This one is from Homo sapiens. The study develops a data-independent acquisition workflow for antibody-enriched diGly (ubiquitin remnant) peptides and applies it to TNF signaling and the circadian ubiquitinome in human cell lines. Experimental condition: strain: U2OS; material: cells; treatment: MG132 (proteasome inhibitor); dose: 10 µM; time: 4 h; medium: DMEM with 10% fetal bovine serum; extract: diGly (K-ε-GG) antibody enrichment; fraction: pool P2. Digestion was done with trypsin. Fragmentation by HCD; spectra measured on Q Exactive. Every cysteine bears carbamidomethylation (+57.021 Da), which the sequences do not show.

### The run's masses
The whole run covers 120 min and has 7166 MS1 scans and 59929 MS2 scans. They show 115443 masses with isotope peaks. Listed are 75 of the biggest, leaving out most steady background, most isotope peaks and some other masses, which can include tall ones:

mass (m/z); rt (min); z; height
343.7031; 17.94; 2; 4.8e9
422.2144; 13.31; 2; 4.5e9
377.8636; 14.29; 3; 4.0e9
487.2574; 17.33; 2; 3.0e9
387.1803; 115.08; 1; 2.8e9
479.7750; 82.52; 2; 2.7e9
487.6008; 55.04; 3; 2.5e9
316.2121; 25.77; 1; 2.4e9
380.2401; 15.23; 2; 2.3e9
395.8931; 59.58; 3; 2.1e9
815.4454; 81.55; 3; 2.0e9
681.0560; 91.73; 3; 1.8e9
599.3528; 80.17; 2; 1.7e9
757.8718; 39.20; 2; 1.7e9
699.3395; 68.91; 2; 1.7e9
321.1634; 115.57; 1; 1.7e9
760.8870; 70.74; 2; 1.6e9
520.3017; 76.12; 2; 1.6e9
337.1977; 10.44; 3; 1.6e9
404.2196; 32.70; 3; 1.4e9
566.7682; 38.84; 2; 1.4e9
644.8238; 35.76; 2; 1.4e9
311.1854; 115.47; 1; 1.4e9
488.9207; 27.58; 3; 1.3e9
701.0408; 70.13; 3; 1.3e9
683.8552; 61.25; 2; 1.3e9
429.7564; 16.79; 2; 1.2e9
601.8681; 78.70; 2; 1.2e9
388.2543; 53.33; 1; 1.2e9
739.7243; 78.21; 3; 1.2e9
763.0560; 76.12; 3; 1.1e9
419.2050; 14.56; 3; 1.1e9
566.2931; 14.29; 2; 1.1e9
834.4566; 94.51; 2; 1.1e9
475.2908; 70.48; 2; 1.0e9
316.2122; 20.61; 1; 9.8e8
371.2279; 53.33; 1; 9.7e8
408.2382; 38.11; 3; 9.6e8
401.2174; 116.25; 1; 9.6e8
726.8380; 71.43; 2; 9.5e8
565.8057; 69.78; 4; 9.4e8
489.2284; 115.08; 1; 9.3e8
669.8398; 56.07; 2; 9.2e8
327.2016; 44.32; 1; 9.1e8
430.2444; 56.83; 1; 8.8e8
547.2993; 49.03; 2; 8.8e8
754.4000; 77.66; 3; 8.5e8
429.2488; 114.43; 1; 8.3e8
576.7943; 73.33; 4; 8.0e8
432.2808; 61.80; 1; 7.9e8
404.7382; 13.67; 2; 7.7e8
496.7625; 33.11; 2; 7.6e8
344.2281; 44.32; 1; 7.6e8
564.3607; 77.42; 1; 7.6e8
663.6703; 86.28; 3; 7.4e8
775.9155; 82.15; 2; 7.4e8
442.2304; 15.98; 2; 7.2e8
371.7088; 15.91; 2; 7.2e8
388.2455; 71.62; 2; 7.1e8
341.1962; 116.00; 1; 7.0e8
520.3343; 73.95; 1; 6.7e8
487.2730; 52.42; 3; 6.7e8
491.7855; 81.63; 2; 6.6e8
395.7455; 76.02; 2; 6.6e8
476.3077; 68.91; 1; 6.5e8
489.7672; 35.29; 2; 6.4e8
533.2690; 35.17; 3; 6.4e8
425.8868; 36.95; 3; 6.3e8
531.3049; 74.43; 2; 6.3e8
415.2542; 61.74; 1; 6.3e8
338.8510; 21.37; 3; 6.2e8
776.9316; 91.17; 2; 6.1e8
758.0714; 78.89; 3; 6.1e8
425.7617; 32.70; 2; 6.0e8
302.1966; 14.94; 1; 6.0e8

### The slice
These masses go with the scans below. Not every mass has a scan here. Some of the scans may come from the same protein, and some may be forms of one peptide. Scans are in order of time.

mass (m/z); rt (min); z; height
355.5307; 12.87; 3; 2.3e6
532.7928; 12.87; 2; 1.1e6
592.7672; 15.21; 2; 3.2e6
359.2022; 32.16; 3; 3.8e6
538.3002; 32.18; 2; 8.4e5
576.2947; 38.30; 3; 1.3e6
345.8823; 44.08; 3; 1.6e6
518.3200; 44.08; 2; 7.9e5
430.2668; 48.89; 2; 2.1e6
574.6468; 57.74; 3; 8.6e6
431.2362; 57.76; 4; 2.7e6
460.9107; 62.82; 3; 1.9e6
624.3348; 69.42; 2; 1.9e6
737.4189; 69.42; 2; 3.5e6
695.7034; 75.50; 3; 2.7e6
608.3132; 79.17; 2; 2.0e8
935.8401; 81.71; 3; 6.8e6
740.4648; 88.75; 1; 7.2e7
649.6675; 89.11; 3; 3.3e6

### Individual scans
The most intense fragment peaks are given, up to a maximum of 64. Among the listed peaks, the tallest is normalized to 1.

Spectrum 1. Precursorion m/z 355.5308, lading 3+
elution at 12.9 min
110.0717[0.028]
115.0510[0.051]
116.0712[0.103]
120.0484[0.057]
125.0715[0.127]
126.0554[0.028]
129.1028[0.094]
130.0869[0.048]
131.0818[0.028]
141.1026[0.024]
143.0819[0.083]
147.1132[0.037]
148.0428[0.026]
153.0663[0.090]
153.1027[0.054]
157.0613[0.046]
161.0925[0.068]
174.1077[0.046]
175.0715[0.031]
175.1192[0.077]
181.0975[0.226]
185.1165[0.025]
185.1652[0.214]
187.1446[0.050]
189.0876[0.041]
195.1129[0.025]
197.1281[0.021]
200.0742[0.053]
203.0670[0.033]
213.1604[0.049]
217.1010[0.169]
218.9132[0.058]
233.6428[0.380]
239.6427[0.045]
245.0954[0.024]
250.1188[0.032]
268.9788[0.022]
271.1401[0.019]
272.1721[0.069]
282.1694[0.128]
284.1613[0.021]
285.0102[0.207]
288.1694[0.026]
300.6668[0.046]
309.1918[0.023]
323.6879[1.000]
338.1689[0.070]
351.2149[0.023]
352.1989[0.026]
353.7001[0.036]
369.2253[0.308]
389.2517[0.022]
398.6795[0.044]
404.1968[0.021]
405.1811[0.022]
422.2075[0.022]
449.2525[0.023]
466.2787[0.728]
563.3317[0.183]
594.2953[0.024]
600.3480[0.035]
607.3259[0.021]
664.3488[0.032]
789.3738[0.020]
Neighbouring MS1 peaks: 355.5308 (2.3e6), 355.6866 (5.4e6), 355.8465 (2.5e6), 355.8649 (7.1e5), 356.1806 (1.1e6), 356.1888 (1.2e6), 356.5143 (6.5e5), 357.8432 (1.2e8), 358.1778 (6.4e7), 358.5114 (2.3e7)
Best hit: STIVK(gg)QM(ox)K [90%]
Fragment annotation: 129.1028 is y_1-H2O, 130.0869 is y_1-NH3, 147.1132 is y_1, 161.0925 is a_2, 189.0876 is b_2, 284.1613 is b_3-H2O, 404.1968 is y_3-H2O, 405.1811 is y_3-NH3, 422.2075 is y_3, 600.3480 is y_4-CH4SO, 664.3488 is y_4

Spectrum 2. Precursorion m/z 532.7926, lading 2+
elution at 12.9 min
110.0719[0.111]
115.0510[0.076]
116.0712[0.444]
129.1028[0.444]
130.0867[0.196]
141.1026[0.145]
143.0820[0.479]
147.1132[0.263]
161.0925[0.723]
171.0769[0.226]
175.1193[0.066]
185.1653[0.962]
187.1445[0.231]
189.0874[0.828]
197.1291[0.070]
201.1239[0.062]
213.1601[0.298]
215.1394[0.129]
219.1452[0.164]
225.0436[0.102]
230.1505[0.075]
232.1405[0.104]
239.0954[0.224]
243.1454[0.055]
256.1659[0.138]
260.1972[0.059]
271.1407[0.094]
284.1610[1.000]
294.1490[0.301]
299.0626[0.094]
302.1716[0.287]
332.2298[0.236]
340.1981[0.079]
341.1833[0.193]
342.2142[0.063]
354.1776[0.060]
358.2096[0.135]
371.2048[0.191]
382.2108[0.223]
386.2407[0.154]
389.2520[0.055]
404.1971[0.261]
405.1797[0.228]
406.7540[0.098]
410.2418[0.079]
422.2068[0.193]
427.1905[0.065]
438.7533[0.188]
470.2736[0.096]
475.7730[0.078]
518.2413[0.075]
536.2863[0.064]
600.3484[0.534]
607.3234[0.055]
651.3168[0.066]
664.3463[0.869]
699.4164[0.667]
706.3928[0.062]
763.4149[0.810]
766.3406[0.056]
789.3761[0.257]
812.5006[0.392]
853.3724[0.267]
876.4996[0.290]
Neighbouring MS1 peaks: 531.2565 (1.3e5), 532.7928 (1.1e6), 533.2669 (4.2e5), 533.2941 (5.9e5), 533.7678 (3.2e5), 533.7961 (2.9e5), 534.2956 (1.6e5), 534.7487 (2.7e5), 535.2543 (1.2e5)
The same neutral mass as scan 1, at another charge and at about the same time. Shared peaks include that scan's b_2, y_1, y_3 and y_4.
Best hit: STIVK(gg)QM(ox)K [99%]
Fragment annotation: 129.1028 is y_1-H2O, 130.0867 is y_1-NH3, 147.1132 is y_1, 161.0925 is a_2, 171.0769 is b_2-H2O, 185.1653 is internal-IV-CO, 187.1445 is internal-TI-CO, 189.0874 is b_2, 197.1291 is internal-TI-H2O, 213.1601 is internal-IV, 215.1394 is internal-TI, 230.1505 is y_2-CH4SO, 284.1610 is b_3-H2O, 294.1490 is y_2, 302.1716 is b_3, 342.2142 is internal-VK(gg), 358.2096 is y_3-CH4SO, 371.2048 is internal-K(gg)Q, 382.2108 is y_5++, 404.1971 is y_3-H2O, 405.1797 is y_3-NH3, 406.7540 is y_6-CH4SO++, 422.2068 is y_3, 438.7533 is y_6++, 470.2736 is internal-VK(gg)Q, 518.2413 is internal-K(gg)QM(ox), 600.3484 is y_4-CH4SO, 664.3463 is y_4, 699.4164 is y_5-CH4SO, 763.4149 is y_5, 812.5006 is y_6-CH4SO, 876.4996 is y_6

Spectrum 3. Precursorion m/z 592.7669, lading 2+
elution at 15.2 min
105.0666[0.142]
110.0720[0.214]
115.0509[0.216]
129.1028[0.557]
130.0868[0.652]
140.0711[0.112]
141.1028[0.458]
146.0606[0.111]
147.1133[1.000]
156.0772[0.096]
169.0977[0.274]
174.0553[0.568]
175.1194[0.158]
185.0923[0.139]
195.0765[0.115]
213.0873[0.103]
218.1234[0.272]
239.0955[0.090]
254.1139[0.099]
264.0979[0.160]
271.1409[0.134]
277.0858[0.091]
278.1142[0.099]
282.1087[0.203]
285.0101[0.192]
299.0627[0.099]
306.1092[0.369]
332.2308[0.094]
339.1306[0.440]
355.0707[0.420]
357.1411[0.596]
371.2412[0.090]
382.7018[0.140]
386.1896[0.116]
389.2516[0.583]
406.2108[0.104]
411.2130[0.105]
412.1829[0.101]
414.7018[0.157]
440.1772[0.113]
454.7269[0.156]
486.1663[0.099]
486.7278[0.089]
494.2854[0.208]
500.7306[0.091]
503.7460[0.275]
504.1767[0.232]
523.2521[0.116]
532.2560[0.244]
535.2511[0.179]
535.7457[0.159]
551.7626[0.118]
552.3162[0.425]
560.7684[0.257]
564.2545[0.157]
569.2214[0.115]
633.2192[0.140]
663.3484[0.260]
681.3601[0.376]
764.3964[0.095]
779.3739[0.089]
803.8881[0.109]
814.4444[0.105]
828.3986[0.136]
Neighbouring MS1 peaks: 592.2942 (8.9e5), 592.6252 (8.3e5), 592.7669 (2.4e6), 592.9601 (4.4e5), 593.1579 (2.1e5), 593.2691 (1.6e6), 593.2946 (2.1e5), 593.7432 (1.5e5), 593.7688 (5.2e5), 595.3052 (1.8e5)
Best hit: (pyro)-QTSGM(ox)EYK(gg)K [99%]
Fragment annotation: 129.1028 is y_1-H2O, 130.0868 is y_1-NH3, 147.1133 is y_1, 185.0923 is a_2, 195.0765 is b_2-H2O, 213.0873 is b_2, 277.0858 is internal-M(ox)E, 282.1087 is b_3-H2O, 339.1306 is b_4-H2O, 357.1411 is b_4, 371.2412 is y_2-H2O, 382.7018 is y_5-CH4SO++, 389.2516 is y_2, 406.2108 is internal-YK(gg), 414.7018 is y_5++, 440.1772 is b_5-CH4SO, 454.7269 is y_7-CH4SO++, 486.1663 is b_5-H2O, 486.7278 is y_7++, 504.1767 is b_5, 535.2511 is internal-EYK(gg), 552.3162 is y_3, 560.7684 is p-CH4SO++, 569.2214 is b_6-CH4SO, 633.2192 is b_6, 663.3484 is y_4-H2O, 681.3601 is y_4, 764.3964 is y_5-CH4SO, 828.3986 is y_5

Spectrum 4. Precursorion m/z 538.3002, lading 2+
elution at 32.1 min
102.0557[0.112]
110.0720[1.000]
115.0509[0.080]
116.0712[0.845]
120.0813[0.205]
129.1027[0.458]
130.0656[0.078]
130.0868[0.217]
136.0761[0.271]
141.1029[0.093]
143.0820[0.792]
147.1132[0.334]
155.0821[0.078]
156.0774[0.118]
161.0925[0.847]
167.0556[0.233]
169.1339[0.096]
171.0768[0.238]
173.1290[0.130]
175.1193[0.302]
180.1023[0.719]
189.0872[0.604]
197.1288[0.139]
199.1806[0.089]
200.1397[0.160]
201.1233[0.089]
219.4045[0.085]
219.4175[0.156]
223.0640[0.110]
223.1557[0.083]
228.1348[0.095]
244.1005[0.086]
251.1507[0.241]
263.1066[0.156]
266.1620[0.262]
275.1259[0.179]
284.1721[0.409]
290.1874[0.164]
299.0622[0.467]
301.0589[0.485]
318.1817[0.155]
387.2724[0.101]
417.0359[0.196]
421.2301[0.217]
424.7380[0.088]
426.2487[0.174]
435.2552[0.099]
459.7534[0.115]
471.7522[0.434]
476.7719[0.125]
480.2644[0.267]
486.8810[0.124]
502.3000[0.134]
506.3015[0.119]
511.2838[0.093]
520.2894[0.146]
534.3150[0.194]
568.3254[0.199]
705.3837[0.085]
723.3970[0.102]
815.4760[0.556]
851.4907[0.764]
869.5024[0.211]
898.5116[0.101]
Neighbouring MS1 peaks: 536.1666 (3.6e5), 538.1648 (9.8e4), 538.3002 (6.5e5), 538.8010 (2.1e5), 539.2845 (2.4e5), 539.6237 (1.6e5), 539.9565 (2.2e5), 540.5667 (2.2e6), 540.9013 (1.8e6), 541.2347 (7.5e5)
Best hit: IM(ox)AK(gg)DLVR [90%]
Fragment annotation: 175.1193 is y_1, 197.1288 is b_2-CH4SO, 387.2724 is y_3, 502.3000 is y_4, 506.3015 is p-CH4SO++, 815.4760 is y_6, 898.5116 is y_7-CH4SO

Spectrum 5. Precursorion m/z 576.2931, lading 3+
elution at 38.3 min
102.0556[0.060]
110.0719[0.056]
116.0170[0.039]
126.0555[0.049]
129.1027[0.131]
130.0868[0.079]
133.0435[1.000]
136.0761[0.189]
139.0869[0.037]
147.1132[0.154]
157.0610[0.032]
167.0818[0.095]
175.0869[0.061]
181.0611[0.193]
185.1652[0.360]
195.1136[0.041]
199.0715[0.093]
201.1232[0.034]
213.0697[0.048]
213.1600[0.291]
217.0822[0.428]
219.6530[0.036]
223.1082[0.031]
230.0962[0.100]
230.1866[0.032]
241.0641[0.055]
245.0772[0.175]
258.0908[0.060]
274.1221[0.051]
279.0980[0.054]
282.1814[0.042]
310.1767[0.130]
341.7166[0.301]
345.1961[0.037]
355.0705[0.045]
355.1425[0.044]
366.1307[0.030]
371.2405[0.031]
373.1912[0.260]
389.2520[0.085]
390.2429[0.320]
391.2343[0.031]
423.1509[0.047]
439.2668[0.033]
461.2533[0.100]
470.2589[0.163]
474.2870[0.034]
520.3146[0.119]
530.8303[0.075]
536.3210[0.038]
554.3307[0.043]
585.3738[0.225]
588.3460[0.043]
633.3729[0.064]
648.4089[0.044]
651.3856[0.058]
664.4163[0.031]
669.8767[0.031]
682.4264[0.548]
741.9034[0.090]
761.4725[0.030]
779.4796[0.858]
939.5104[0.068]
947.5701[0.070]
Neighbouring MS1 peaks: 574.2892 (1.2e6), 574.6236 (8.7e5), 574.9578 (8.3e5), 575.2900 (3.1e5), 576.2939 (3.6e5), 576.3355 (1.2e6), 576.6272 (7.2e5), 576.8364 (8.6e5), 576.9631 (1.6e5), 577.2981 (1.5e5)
Best hit: DEGSYDLGK(gg)KPIYK [95%]
Fragment annotation: 102.0556 is imm E, 129.1027 is y_1-H2O, 130.0868 is y_1-NH3, 136.0761 is imm Y, 147.1132 is y_1, 217.0822 is a_2, 245.0772 is b_2, 310.1767 is y_2, 366.1307 is internal-SYD, 423.1509 is internal-GSYD, 474.2870 is y_7++, 520.3146 is y_4, 530.8303 is y_8++, 588.3460 is y_9++, 648.4089 is y_5, 669.8767 is y_10++, 741.9034 is y_12++, 947.5701 is y_7

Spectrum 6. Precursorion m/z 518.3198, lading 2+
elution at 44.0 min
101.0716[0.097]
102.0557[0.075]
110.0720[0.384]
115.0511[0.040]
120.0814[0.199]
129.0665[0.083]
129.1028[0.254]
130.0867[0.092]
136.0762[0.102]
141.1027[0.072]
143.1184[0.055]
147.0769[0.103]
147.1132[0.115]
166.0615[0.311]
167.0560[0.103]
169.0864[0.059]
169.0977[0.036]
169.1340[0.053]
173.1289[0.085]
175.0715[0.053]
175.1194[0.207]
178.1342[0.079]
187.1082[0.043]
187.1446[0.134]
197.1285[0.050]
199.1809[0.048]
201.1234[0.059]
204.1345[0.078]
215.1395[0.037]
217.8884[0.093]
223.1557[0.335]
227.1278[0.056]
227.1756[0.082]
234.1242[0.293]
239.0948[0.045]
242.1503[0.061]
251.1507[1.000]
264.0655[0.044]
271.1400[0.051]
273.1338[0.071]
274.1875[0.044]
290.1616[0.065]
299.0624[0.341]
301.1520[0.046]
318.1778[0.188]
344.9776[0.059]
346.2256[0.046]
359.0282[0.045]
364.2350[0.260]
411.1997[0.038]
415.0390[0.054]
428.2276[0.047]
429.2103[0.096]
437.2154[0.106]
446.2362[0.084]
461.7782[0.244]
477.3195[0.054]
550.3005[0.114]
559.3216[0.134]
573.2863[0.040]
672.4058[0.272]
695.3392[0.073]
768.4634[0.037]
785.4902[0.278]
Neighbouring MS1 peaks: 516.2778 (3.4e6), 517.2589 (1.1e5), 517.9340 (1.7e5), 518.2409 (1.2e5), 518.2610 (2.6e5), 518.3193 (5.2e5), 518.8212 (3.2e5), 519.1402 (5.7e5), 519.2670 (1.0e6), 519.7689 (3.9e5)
Best hit: LHILLQNGK [99%]
Fragment annotation: 101.0716 is imm Q, 110.0720 is imm H, 129.1028 is y_1-H2O, 130.0867 is y_1-NH3, 147.1132 is y_1, 187.1082 is y_2-NH3, 199.1809 is internal-IL-CO, 204.1345 is y_2, 223.1557 is a_2, 227.1756 is internal-IL, 242.1503 is internal-LQ, 251.1507 is b_2, 301.1520 is y_3-NH3, 318.1778 is y_3, 346.2256 is b_3-H2O, 364.2350 is b_3, 428.2276 is y_4-H2O, 429.2103 is y_4-NH3, 446.2362 is y_4, 461.7782 is y_8++, 477.3195 is b_4, 559.3216 is y_5, 672.4058 is y_6, 768.4634 is y_7-NH3, 785.4902 is y_7

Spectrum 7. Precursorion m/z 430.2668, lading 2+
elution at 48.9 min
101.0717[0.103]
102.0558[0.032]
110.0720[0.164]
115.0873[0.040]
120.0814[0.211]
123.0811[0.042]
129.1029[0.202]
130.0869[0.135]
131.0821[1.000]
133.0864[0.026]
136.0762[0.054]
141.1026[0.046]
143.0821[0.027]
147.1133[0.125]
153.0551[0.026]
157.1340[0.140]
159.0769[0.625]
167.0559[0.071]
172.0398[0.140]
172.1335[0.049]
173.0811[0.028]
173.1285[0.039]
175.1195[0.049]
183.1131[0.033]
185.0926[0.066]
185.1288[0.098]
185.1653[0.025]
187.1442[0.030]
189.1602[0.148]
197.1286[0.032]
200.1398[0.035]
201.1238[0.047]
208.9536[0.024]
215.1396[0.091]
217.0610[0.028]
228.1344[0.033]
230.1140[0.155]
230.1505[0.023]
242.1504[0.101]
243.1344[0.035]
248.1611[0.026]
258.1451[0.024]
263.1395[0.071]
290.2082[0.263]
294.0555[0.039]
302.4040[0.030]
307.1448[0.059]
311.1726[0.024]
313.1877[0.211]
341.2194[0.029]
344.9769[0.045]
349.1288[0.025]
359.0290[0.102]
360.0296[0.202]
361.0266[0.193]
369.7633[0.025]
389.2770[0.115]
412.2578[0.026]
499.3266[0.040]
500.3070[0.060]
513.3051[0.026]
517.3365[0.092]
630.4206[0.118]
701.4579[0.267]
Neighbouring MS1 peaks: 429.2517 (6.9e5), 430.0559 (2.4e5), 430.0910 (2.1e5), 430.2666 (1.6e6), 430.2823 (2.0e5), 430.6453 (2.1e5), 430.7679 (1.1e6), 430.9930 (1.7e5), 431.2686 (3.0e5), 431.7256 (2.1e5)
Best hit: not identified

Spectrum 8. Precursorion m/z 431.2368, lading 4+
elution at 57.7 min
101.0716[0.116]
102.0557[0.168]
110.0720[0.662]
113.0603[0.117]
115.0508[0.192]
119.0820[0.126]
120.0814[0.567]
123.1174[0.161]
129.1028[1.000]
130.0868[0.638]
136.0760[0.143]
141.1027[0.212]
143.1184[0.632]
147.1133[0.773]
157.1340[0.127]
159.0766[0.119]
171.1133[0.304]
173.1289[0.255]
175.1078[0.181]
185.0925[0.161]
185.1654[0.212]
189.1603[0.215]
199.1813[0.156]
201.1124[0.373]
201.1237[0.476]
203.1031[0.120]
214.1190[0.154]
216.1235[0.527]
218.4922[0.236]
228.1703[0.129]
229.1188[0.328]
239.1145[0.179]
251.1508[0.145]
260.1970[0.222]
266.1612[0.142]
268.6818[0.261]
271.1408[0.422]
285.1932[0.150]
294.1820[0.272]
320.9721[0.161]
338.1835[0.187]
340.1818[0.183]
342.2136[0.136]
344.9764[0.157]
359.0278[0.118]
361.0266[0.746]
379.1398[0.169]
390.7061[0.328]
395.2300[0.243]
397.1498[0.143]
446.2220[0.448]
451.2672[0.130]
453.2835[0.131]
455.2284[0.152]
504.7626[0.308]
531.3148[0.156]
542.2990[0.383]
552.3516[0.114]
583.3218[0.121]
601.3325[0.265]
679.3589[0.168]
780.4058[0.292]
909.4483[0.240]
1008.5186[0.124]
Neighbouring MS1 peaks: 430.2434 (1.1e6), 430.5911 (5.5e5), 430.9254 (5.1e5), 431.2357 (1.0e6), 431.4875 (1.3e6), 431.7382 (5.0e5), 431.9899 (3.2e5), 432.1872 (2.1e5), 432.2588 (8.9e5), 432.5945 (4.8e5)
Best hit: VK(gg)TTGIVETHFTFK [99%]
Fragment annotation: 102.0557 is imm E, 110.0720 is imm H, 120.0814 is imm F, 129.1028 is y_1-H2O, 130.0868 is y_1-NH3, 147.1133 is y_1, 294.1820 is y_2, 340.1818 is y_5++, 342.2136 is b_2, 390.7061 is y_6++, 395.2300 is y_3, 446.2220 is y_7-H2O++, 455.2284 is y_7++, 504.7626 is y_8++, 542.2990 is y_4, 583.3218 is b_5-H2O, 601.3325 is b_5, 679.3589 is y_5, 780.4058 is y_6, 909.4483 is y_7, 1008.5186 is y_8

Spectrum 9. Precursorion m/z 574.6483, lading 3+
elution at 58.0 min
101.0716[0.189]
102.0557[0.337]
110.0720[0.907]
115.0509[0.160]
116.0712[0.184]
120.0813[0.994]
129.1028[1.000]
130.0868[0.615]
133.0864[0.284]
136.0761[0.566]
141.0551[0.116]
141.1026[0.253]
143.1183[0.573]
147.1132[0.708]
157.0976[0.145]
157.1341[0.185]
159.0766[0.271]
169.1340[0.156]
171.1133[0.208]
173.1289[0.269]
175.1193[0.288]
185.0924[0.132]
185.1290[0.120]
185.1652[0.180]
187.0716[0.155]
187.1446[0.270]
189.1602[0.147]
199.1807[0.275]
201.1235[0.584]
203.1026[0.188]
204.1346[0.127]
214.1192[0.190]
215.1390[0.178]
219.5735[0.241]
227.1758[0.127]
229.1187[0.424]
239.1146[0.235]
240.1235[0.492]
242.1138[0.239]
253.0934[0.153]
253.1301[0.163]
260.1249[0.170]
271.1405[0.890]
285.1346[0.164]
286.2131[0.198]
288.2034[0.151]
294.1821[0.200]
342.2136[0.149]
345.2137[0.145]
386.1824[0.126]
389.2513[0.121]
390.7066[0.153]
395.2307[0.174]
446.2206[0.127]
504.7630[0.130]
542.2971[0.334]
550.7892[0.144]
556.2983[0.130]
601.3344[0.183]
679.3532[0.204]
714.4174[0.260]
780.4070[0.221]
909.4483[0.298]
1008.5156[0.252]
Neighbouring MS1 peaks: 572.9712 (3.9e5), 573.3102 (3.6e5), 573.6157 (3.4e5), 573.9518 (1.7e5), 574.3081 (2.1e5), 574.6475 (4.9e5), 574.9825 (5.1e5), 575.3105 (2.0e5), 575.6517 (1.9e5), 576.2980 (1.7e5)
Same neutral mass as scan 8, in a different charge state and at about the same time. Recurring here: that scan's y_3, y_4, y_5, y_6, y_6++, y_7, y_8 and y_8++.
Best hit: VK(gg)TTGIVETHFTFK [99%]
Fragment annotation: 102.0557 is imm E, 110.0720 is imm H, 120.0813 is imm F, 129.1028 is y_1-H2O, 130.0868 is y_1-NH3, 147.1132 is y_1, 242.1138 is internal-TTG-H2O, 260.1249 is internal-TTG, 294.1821 is y_2, 342.2136 is b_2, 386.1824 is internal-THF, 390.7066 is y_6++, 395.2307 is y_3, 446.2206 is y_7-H2O++, 504.7630 is y_8++, 542.2971 is y_4, 601.3344 is b_5, 679.3532 is y_5, 714.4174 is b_6, 780.4070 is y_6, 909.4483 is y_7, 1008.5156 is y_8

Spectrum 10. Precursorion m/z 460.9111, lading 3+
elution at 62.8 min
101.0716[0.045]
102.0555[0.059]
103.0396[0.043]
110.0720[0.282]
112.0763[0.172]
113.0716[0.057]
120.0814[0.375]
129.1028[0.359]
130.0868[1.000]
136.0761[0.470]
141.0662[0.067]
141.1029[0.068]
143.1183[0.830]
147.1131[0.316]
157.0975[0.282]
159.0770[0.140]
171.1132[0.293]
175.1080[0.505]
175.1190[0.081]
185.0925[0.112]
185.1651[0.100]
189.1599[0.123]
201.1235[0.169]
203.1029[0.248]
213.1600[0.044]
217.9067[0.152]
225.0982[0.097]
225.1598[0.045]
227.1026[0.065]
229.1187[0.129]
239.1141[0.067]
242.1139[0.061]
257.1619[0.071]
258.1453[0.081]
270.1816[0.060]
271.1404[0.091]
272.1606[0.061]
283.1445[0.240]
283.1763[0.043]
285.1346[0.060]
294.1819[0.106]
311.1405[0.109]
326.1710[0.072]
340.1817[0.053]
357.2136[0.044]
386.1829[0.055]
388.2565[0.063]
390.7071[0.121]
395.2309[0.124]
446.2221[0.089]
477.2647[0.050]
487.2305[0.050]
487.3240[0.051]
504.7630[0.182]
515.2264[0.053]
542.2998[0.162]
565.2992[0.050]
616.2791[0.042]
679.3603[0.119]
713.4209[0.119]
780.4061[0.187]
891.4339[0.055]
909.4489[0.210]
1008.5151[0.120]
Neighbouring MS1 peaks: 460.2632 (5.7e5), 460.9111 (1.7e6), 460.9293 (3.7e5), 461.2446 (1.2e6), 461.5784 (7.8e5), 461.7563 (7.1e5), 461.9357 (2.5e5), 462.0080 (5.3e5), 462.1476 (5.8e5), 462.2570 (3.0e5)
Against scan 8, this peptide measures about 341.21 Da lighter. Recurring here: scan 8's y_4, y_5, y_5++, y_6, y_6++, y_7, y_8 and y_8++.
Best hit: TTGIVETHFTFK [99%]
Fragment annotation: 102.0555 is imm E, 110.0720 is imm H, 120.0814 is imm F, 129.1028 is y_1-H2O, 130.0868 is y_1-NH3, 141.0662 is internal-TG-H2O, 143.1183 is internal-GI-CO, 147.1131 is y_1, 159.0770 is internal-TG, 171.1132 is internal-GI, 175.1080 is a_2, 185.0925 is b_2-H2O, 185.1651 is internal-IV-CO, 201.1235 is internal-VE-CO, 203.1029 is b_2, 213.1600 is internal-IV, 229.1187 is internal-VE, 239.1141 is internal-TH, 242.1139 is b_3-H2O, 270.1816 is internal-GIV, 272.1606 is internal-TGI, 285.1346 is internal-HF, 294.1819 is y_2, 340.1817 is y_5++, 386.1829 is internal-THF, 390.7071 is y_6++, 395.2309 is y_3, 446.2221 is y_7-H2O++, 487.2305 is internal-THFT, 504.7630 is y_8++, 515.2264 is internal-ETHF, 542.2998 is y_4, 679.3603 is y_5, 780.4061 is y_6, 891.4339 is y_7-H2O, 909.4489 is y_7, 1008.5151 is y_8

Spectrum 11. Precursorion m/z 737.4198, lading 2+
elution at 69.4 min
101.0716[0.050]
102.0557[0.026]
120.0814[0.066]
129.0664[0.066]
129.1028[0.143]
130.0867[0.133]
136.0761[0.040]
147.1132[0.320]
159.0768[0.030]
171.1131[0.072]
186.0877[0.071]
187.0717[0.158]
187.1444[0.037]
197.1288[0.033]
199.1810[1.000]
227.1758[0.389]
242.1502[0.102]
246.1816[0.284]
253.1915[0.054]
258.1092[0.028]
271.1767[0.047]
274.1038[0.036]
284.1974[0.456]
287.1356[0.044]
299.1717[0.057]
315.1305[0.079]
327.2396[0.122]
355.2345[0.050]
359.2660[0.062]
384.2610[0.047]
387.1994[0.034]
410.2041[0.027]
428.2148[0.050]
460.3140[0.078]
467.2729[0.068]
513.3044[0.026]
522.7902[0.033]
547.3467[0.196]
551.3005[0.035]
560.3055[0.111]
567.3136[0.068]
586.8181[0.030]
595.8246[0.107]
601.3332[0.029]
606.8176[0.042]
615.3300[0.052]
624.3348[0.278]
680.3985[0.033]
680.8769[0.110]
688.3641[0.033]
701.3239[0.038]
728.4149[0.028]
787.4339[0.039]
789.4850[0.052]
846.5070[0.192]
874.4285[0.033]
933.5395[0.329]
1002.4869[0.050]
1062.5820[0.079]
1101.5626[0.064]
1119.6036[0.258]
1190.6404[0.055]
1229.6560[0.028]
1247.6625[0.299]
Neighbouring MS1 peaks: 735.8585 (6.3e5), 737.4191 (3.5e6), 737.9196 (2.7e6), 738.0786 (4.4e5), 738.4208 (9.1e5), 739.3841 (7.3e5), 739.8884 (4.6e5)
Best hit: LLGAGESGK(gg)STIVK [99%]
Fragment annotation: 101.0716 is internal-GA-CO, 102.0557 is imm E, 129.0664 is internal-GA, 129.1028 is y_1-H2O, 130.0867 is y_1-NH3, 147.1132 is y_1, 159.0768 is internal-GE-CO, 171.1131 is internal-LG, 186.0877 is internal-GAG, 187.0717 is internal-GE, 199.1810 is a_2, 227.1758 is b_2, 242.1502 is internal-LGA, 246.1816 is y_2, 258.1092 is internal-AGE, 274.1038 is internal-GES, 284.1974 is b_3, 299.1717 is internal-LGAG, 315.1305 is internal-GAGE, 327.2396 is a_4, 355.2345 is b_4, 359.2660 is y_3, 387.1994 is internal-SGK(gg), 460.3140 is y_4, 467.2729 is y_8++, 522.7902 is y_9-H2O++, 547.3467 is y_5, 551.3005 is y_10-H2O++, 560.3055 is y_10++, 586.8181 is y_11-H2O++, 595.8246 is y_11++, 615.3300 is y_12-H2O++, 624.3348 is y_12++, 680.8769 is y_13++, 728.4149 is p-H2O++, 789.4850 is y_6, 846.5070 is y_7, 933.5395 is y_8, 1062.5820 is y_9, 1119.6036 is y_10, 1190.6404 is y_11, 1229.6560 is y_12-H2O, 1247.6625 is y_12

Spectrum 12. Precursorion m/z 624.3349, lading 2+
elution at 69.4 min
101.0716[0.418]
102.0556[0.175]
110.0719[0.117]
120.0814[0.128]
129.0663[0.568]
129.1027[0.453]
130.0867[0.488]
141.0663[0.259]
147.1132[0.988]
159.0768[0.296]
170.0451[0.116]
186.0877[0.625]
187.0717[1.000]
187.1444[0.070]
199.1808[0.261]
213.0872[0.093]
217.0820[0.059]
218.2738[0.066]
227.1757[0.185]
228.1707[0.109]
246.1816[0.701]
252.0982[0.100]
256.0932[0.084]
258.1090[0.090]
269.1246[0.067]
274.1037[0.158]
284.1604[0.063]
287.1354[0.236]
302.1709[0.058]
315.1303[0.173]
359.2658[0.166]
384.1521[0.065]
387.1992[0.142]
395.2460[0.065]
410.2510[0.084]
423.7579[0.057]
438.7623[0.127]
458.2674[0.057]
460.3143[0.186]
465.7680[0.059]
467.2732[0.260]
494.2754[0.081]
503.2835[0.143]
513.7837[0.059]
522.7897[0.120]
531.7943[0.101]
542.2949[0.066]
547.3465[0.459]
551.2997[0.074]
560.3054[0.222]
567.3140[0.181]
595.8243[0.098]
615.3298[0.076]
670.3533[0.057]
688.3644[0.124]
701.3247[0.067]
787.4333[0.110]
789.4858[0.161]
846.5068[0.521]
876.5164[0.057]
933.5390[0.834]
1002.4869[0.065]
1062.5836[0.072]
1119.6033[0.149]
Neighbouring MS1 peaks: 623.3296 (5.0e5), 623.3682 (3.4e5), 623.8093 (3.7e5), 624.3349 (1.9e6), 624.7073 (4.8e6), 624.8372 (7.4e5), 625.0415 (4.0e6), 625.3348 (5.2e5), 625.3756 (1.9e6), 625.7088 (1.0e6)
Relative to scan 11, the neutral mass is about 226.17 Da lighter. Shared peaks include that scan's y_6, y_7, y_8, y_8++, y_9, y_10, y_10++ and y_11++. Shifted by that mass: that scan's b_4 to 129.0663 (b_2 here).
Best hit: GAGESGK(gg)STIVK [99%]
Fragment annotation: 101.0716 is a_2, 102.0556 is imm E, 129.0663 is b_2, 129.1027 is y_1-H2O, 130.0867 is y_1-NH3, 147.1132 is y_1, 159.0768 is internal-GE-CO, 186.0877 is b_3, 187.0717 is internal-GE, 217.0820 is internal-ES, 228.1707 is y_2-H2O, 246.1816 is y_2, 256.0932 is internal-GES-H2O, 258.1090 is internal-AGE, 274.1037 is internal-GES, 284.1604 is internal-STI-H2O, 287.1354 is a_4, 302.1709 is internal-STI, 315.1303 is b_4, 359.2658 is y_3, 384.1521 is b_5-H2O, 387.1992 is internal-SGK(gg), 395.2460 is y_6++, 423.7579 is y_7++, 458.2674 is y_8-H2O++, 460.3143 is y_4, 467.2732 is y_8++, 522.7897 is y_9-H2O++, 531.7943 is y_9++, 547.3465 is y_5, 551.2997 is y_10-H2O++, 560.3054 is y_10++, 595.8243 is y_11++, 615.3298 is p-H2O++, 701.3247 is b_7, 789.4858 is y_6, 846.5068 is y_7, 933.5390 is y_8, 1002.4869 is b_10, 1062.5836 is y_9, 1119.6033 is y_10

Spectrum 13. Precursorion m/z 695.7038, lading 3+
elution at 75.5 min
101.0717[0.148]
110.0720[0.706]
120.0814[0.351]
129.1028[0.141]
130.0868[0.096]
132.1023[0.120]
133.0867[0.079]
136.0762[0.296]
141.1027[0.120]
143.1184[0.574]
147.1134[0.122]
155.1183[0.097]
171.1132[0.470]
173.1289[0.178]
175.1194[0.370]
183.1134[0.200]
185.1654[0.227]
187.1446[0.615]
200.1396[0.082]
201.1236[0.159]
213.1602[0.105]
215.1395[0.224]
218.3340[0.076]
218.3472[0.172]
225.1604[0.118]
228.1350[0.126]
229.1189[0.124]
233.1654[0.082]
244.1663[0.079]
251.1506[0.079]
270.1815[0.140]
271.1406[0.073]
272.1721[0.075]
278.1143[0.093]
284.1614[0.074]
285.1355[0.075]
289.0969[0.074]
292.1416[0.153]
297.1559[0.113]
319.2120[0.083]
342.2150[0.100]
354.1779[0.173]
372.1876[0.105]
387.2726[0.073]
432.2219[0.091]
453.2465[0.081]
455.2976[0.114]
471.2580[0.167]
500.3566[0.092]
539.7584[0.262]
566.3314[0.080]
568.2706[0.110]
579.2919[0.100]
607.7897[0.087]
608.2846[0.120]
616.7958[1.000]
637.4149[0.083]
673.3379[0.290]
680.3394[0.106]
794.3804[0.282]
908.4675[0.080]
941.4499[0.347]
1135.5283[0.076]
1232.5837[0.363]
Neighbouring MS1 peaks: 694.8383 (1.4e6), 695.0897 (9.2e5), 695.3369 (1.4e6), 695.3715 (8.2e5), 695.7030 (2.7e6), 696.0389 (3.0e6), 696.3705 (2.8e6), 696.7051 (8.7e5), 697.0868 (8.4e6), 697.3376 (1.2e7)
Best hit: GLVEK(gg)VLPGHFNTFGAER [99%]
Fragment annotation: 110.0720 is imm H, 120.0814 is imm F, 143.1184 is a_2, 171.1132 is b_2, 175.1194 is y_1, 185.1654 is internal-LV-CO, 201.1236 is internal-VE-CO, 213.1602 is internal-LV, 229.1189 is internal-VE, 270.1815 is b_3, 285.1355 is internal-HF, 292.1416 is internal-PGH, 342.2150 is internal-K(gg)V, 354.1779 is internal-EK(gg)-H2O, 372.1876 is internal-EK(gg), 432.2219 is y_4, 453.2465 is internal-VEK(gg)-H2O, 455.2976 is internal-K(gg)VL, 471.2580 is internal-VEK(gg), 539.7584 is y_9++, 568.2706 is y_10++, 579.2919 is y_5, 607.7897 is y_11-H2O++, 608.2846 is y_11-NH3++, 616.7958 is y_11++, 673.3379 is y_12++, 680.3394 is y_6, 794.3804 is y_7, 908.4675 is y_15++, 941.4499 is y_8, 1135.5283 is y_10, 1232.5837 is y_11

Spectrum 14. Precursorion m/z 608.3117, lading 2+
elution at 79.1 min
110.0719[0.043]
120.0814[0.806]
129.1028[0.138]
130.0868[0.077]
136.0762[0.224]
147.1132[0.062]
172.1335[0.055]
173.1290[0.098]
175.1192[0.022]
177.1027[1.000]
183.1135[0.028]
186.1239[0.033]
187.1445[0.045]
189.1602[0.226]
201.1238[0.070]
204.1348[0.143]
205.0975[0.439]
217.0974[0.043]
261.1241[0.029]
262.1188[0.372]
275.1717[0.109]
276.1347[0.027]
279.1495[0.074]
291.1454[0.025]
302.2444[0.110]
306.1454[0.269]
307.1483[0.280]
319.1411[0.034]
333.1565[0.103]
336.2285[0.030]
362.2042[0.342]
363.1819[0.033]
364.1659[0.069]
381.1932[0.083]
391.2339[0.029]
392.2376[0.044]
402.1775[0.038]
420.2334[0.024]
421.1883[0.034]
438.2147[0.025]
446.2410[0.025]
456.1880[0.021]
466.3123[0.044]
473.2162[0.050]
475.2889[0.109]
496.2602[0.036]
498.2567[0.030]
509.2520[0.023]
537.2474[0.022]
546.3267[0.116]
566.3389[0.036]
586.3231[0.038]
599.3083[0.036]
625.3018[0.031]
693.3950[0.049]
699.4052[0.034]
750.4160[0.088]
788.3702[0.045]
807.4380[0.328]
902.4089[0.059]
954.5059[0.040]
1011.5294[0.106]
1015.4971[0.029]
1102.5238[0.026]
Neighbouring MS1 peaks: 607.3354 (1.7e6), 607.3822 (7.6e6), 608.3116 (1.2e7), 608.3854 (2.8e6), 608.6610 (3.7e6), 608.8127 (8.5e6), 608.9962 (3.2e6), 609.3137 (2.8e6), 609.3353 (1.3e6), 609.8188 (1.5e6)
Best hit: GFGFGGFAISAGK [99%]
Fragment annotation: 120.0814 is imm F, 129.1028 is y_1-H2O, 130.0868 is y_1-NH3, 147.1132 is y_1, 173.1290 is internal-IS-CO, 177.1027 is a_2, 183.1135 is internal-IS-H2O, 186.1239 is y_2-H2O, 201.1238 is internal-IS, 204.1348 is y_2, 205.0975 is b_2, 262.1188 is b_3, 275.1717 is y_3, 276.1347 is internal-GFA, 319.1411 is internal-GFGG, 333.1565 is internal-GGFA, 362.2042 is y_4, 475.2889 is y_5, 546.3267 is y_6, 599.3083 is p-H2O++, 693.3950 is y_7, 750.4160 is y_8, 807.4380 is y_9, 954.5059 is y_10, 1011.5294 is y_11

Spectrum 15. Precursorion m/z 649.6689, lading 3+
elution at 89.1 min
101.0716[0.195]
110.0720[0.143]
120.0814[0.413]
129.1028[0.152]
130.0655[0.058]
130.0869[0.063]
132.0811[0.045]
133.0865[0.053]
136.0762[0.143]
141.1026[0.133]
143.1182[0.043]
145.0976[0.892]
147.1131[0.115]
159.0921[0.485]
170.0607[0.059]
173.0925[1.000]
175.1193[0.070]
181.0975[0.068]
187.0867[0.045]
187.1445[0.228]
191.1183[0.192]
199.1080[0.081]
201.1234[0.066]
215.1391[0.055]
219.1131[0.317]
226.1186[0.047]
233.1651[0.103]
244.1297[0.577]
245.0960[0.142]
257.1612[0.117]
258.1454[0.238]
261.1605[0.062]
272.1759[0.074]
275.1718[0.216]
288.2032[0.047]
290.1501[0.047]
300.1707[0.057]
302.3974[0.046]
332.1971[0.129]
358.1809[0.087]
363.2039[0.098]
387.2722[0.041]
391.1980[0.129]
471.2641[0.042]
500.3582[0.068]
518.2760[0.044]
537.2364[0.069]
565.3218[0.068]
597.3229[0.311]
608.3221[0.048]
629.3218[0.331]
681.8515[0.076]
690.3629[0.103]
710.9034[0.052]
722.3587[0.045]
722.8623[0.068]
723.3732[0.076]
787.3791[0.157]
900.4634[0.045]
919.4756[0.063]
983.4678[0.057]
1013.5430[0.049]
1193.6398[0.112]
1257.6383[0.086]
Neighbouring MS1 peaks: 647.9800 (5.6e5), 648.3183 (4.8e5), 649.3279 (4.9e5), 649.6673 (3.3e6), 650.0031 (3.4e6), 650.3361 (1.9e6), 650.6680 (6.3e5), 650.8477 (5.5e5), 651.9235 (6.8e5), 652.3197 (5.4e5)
Best hit: TAAFIWPM(ox)LIHIM(ox)DQK [99%]
Fragment annotation: 101.0716 is imm Q, 110.0720 is imm H, 120.0814 is imm F, 129.1028 is y_1-H2O, 130.0869 is y_1-NH3, 145.0976 is a_2, 147.1131 is y_1, 159.0921 is imm W, 173.0925 is b_2, 191.1183 is internal-AF-CO, 219.1131 is internal-AF, 226.1186 is b_3-H2O, 233.1651 is internal-FI-CO, 244.1297 is b_3, 245.0960 is internal-PM(ox), 257.1612 is y_2-H2O, 258.1454 is y_2-NH3, 261.1605 is internal-FI, 272.1759 is internal-IW-CO, 275.1718 is y_2, 290.1501 is internal-AAF, 300.1707 is internal-IW, 332.1971 is internal-AFI, 358.1809 is internal-PM(ox)L, 363.2039 is a_4, 391.1980 is b_4, 471.2641 is internal-PM(ox)LI, 518.2760 is internal-AFIW, 537.2364 is y_4, 597.3229 is y_10-CH4SO++, 608.3221 is internal-PM(ox)LIH, 629.3218 is y_10++, 690.3629 is b_6, 722.3587 is y_11++, 722.8623 is y_11++ 13C, 787.3791 is y_6, 900.4634 is y_7, 1013.5430 is y_8, 1193.6398 is y_10-CH4SO, 1257.6383 is y_10

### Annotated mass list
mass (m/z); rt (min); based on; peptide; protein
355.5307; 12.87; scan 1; STIVK(gg)QM(ox)K; GNAI2 (or a close relative)
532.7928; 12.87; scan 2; STIVK(gg)QM(ox)K; GNAI2 (or a close relative)
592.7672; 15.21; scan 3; (pyro)-QTSGM(ox)EYK(gg)K; CANX
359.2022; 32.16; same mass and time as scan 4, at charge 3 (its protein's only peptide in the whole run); IM(ox)AK(gg)DLVR; CHMP2A (rests on one peptide)
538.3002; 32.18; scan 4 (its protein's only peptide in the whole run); IM(ox)AK(gg)DLVR; CHMP2A (rests on one peptide)
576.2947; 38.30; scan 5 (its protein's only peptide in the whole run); DEGSYDLGK(gg)KPIYK; SDC4 (rests on one peptide)
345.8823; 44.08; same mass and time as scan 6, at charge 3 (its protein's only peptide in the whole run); LHILLQNGK; MRS2 (rests on one peptide)
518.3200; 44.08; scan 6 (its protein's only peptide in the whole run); LHILLQNGK; MRS2 (rests on one peptide)
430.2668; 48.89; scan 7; unknown; -
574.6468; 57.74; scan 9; VK(gg)TTGIVETHFTFK; GNAI2 (or a close relative)
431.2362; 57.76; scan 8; VK(gg)TTGIVETHFTFK; GNAI2 (or a close relative)
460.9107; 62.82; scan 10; TTGIVETHFTFK; GNAI2 (or a close relative)
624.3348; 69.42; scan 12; GAGESGK(gg)STIVK; GNAI2 (or a close relative)
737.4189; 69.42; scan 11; LLGAGESGK(gg)STIVK; GNAI2 (or a close relative)
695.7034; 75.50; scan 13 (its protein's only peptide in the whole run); GLVEK(gg)VLPGHFNTFGAER; MBLAC2 (rests on one peptide)
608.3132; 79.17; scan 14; GFGFGGFAISAGK; DDX42
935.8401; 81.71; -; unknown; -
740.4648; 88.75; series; likely a PEG-type polymer or detergent, one of a series with steps of C2H4O; -
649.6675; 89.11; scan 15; TAAFIWPM(ox)LIHIM(ox)DQK; DDX42

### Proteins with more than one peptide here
- Scans 1, 2, 8, 9, 10, 11 and 12: 5 peptides of Guanine nucleotide-binding protein G(i) subunit alpha-2 (GNAI2, P04899). These scans cover residues 38-54 and 180-193 of its 355 residues. Each could also come from a close relative.
- Scans 14 and 15: 2 peptides of ATP-dependent RNA helicase DDX42 (DDX42, Q86XP3). These scans cover residues 13-25 and 304-319 of its 938 residues.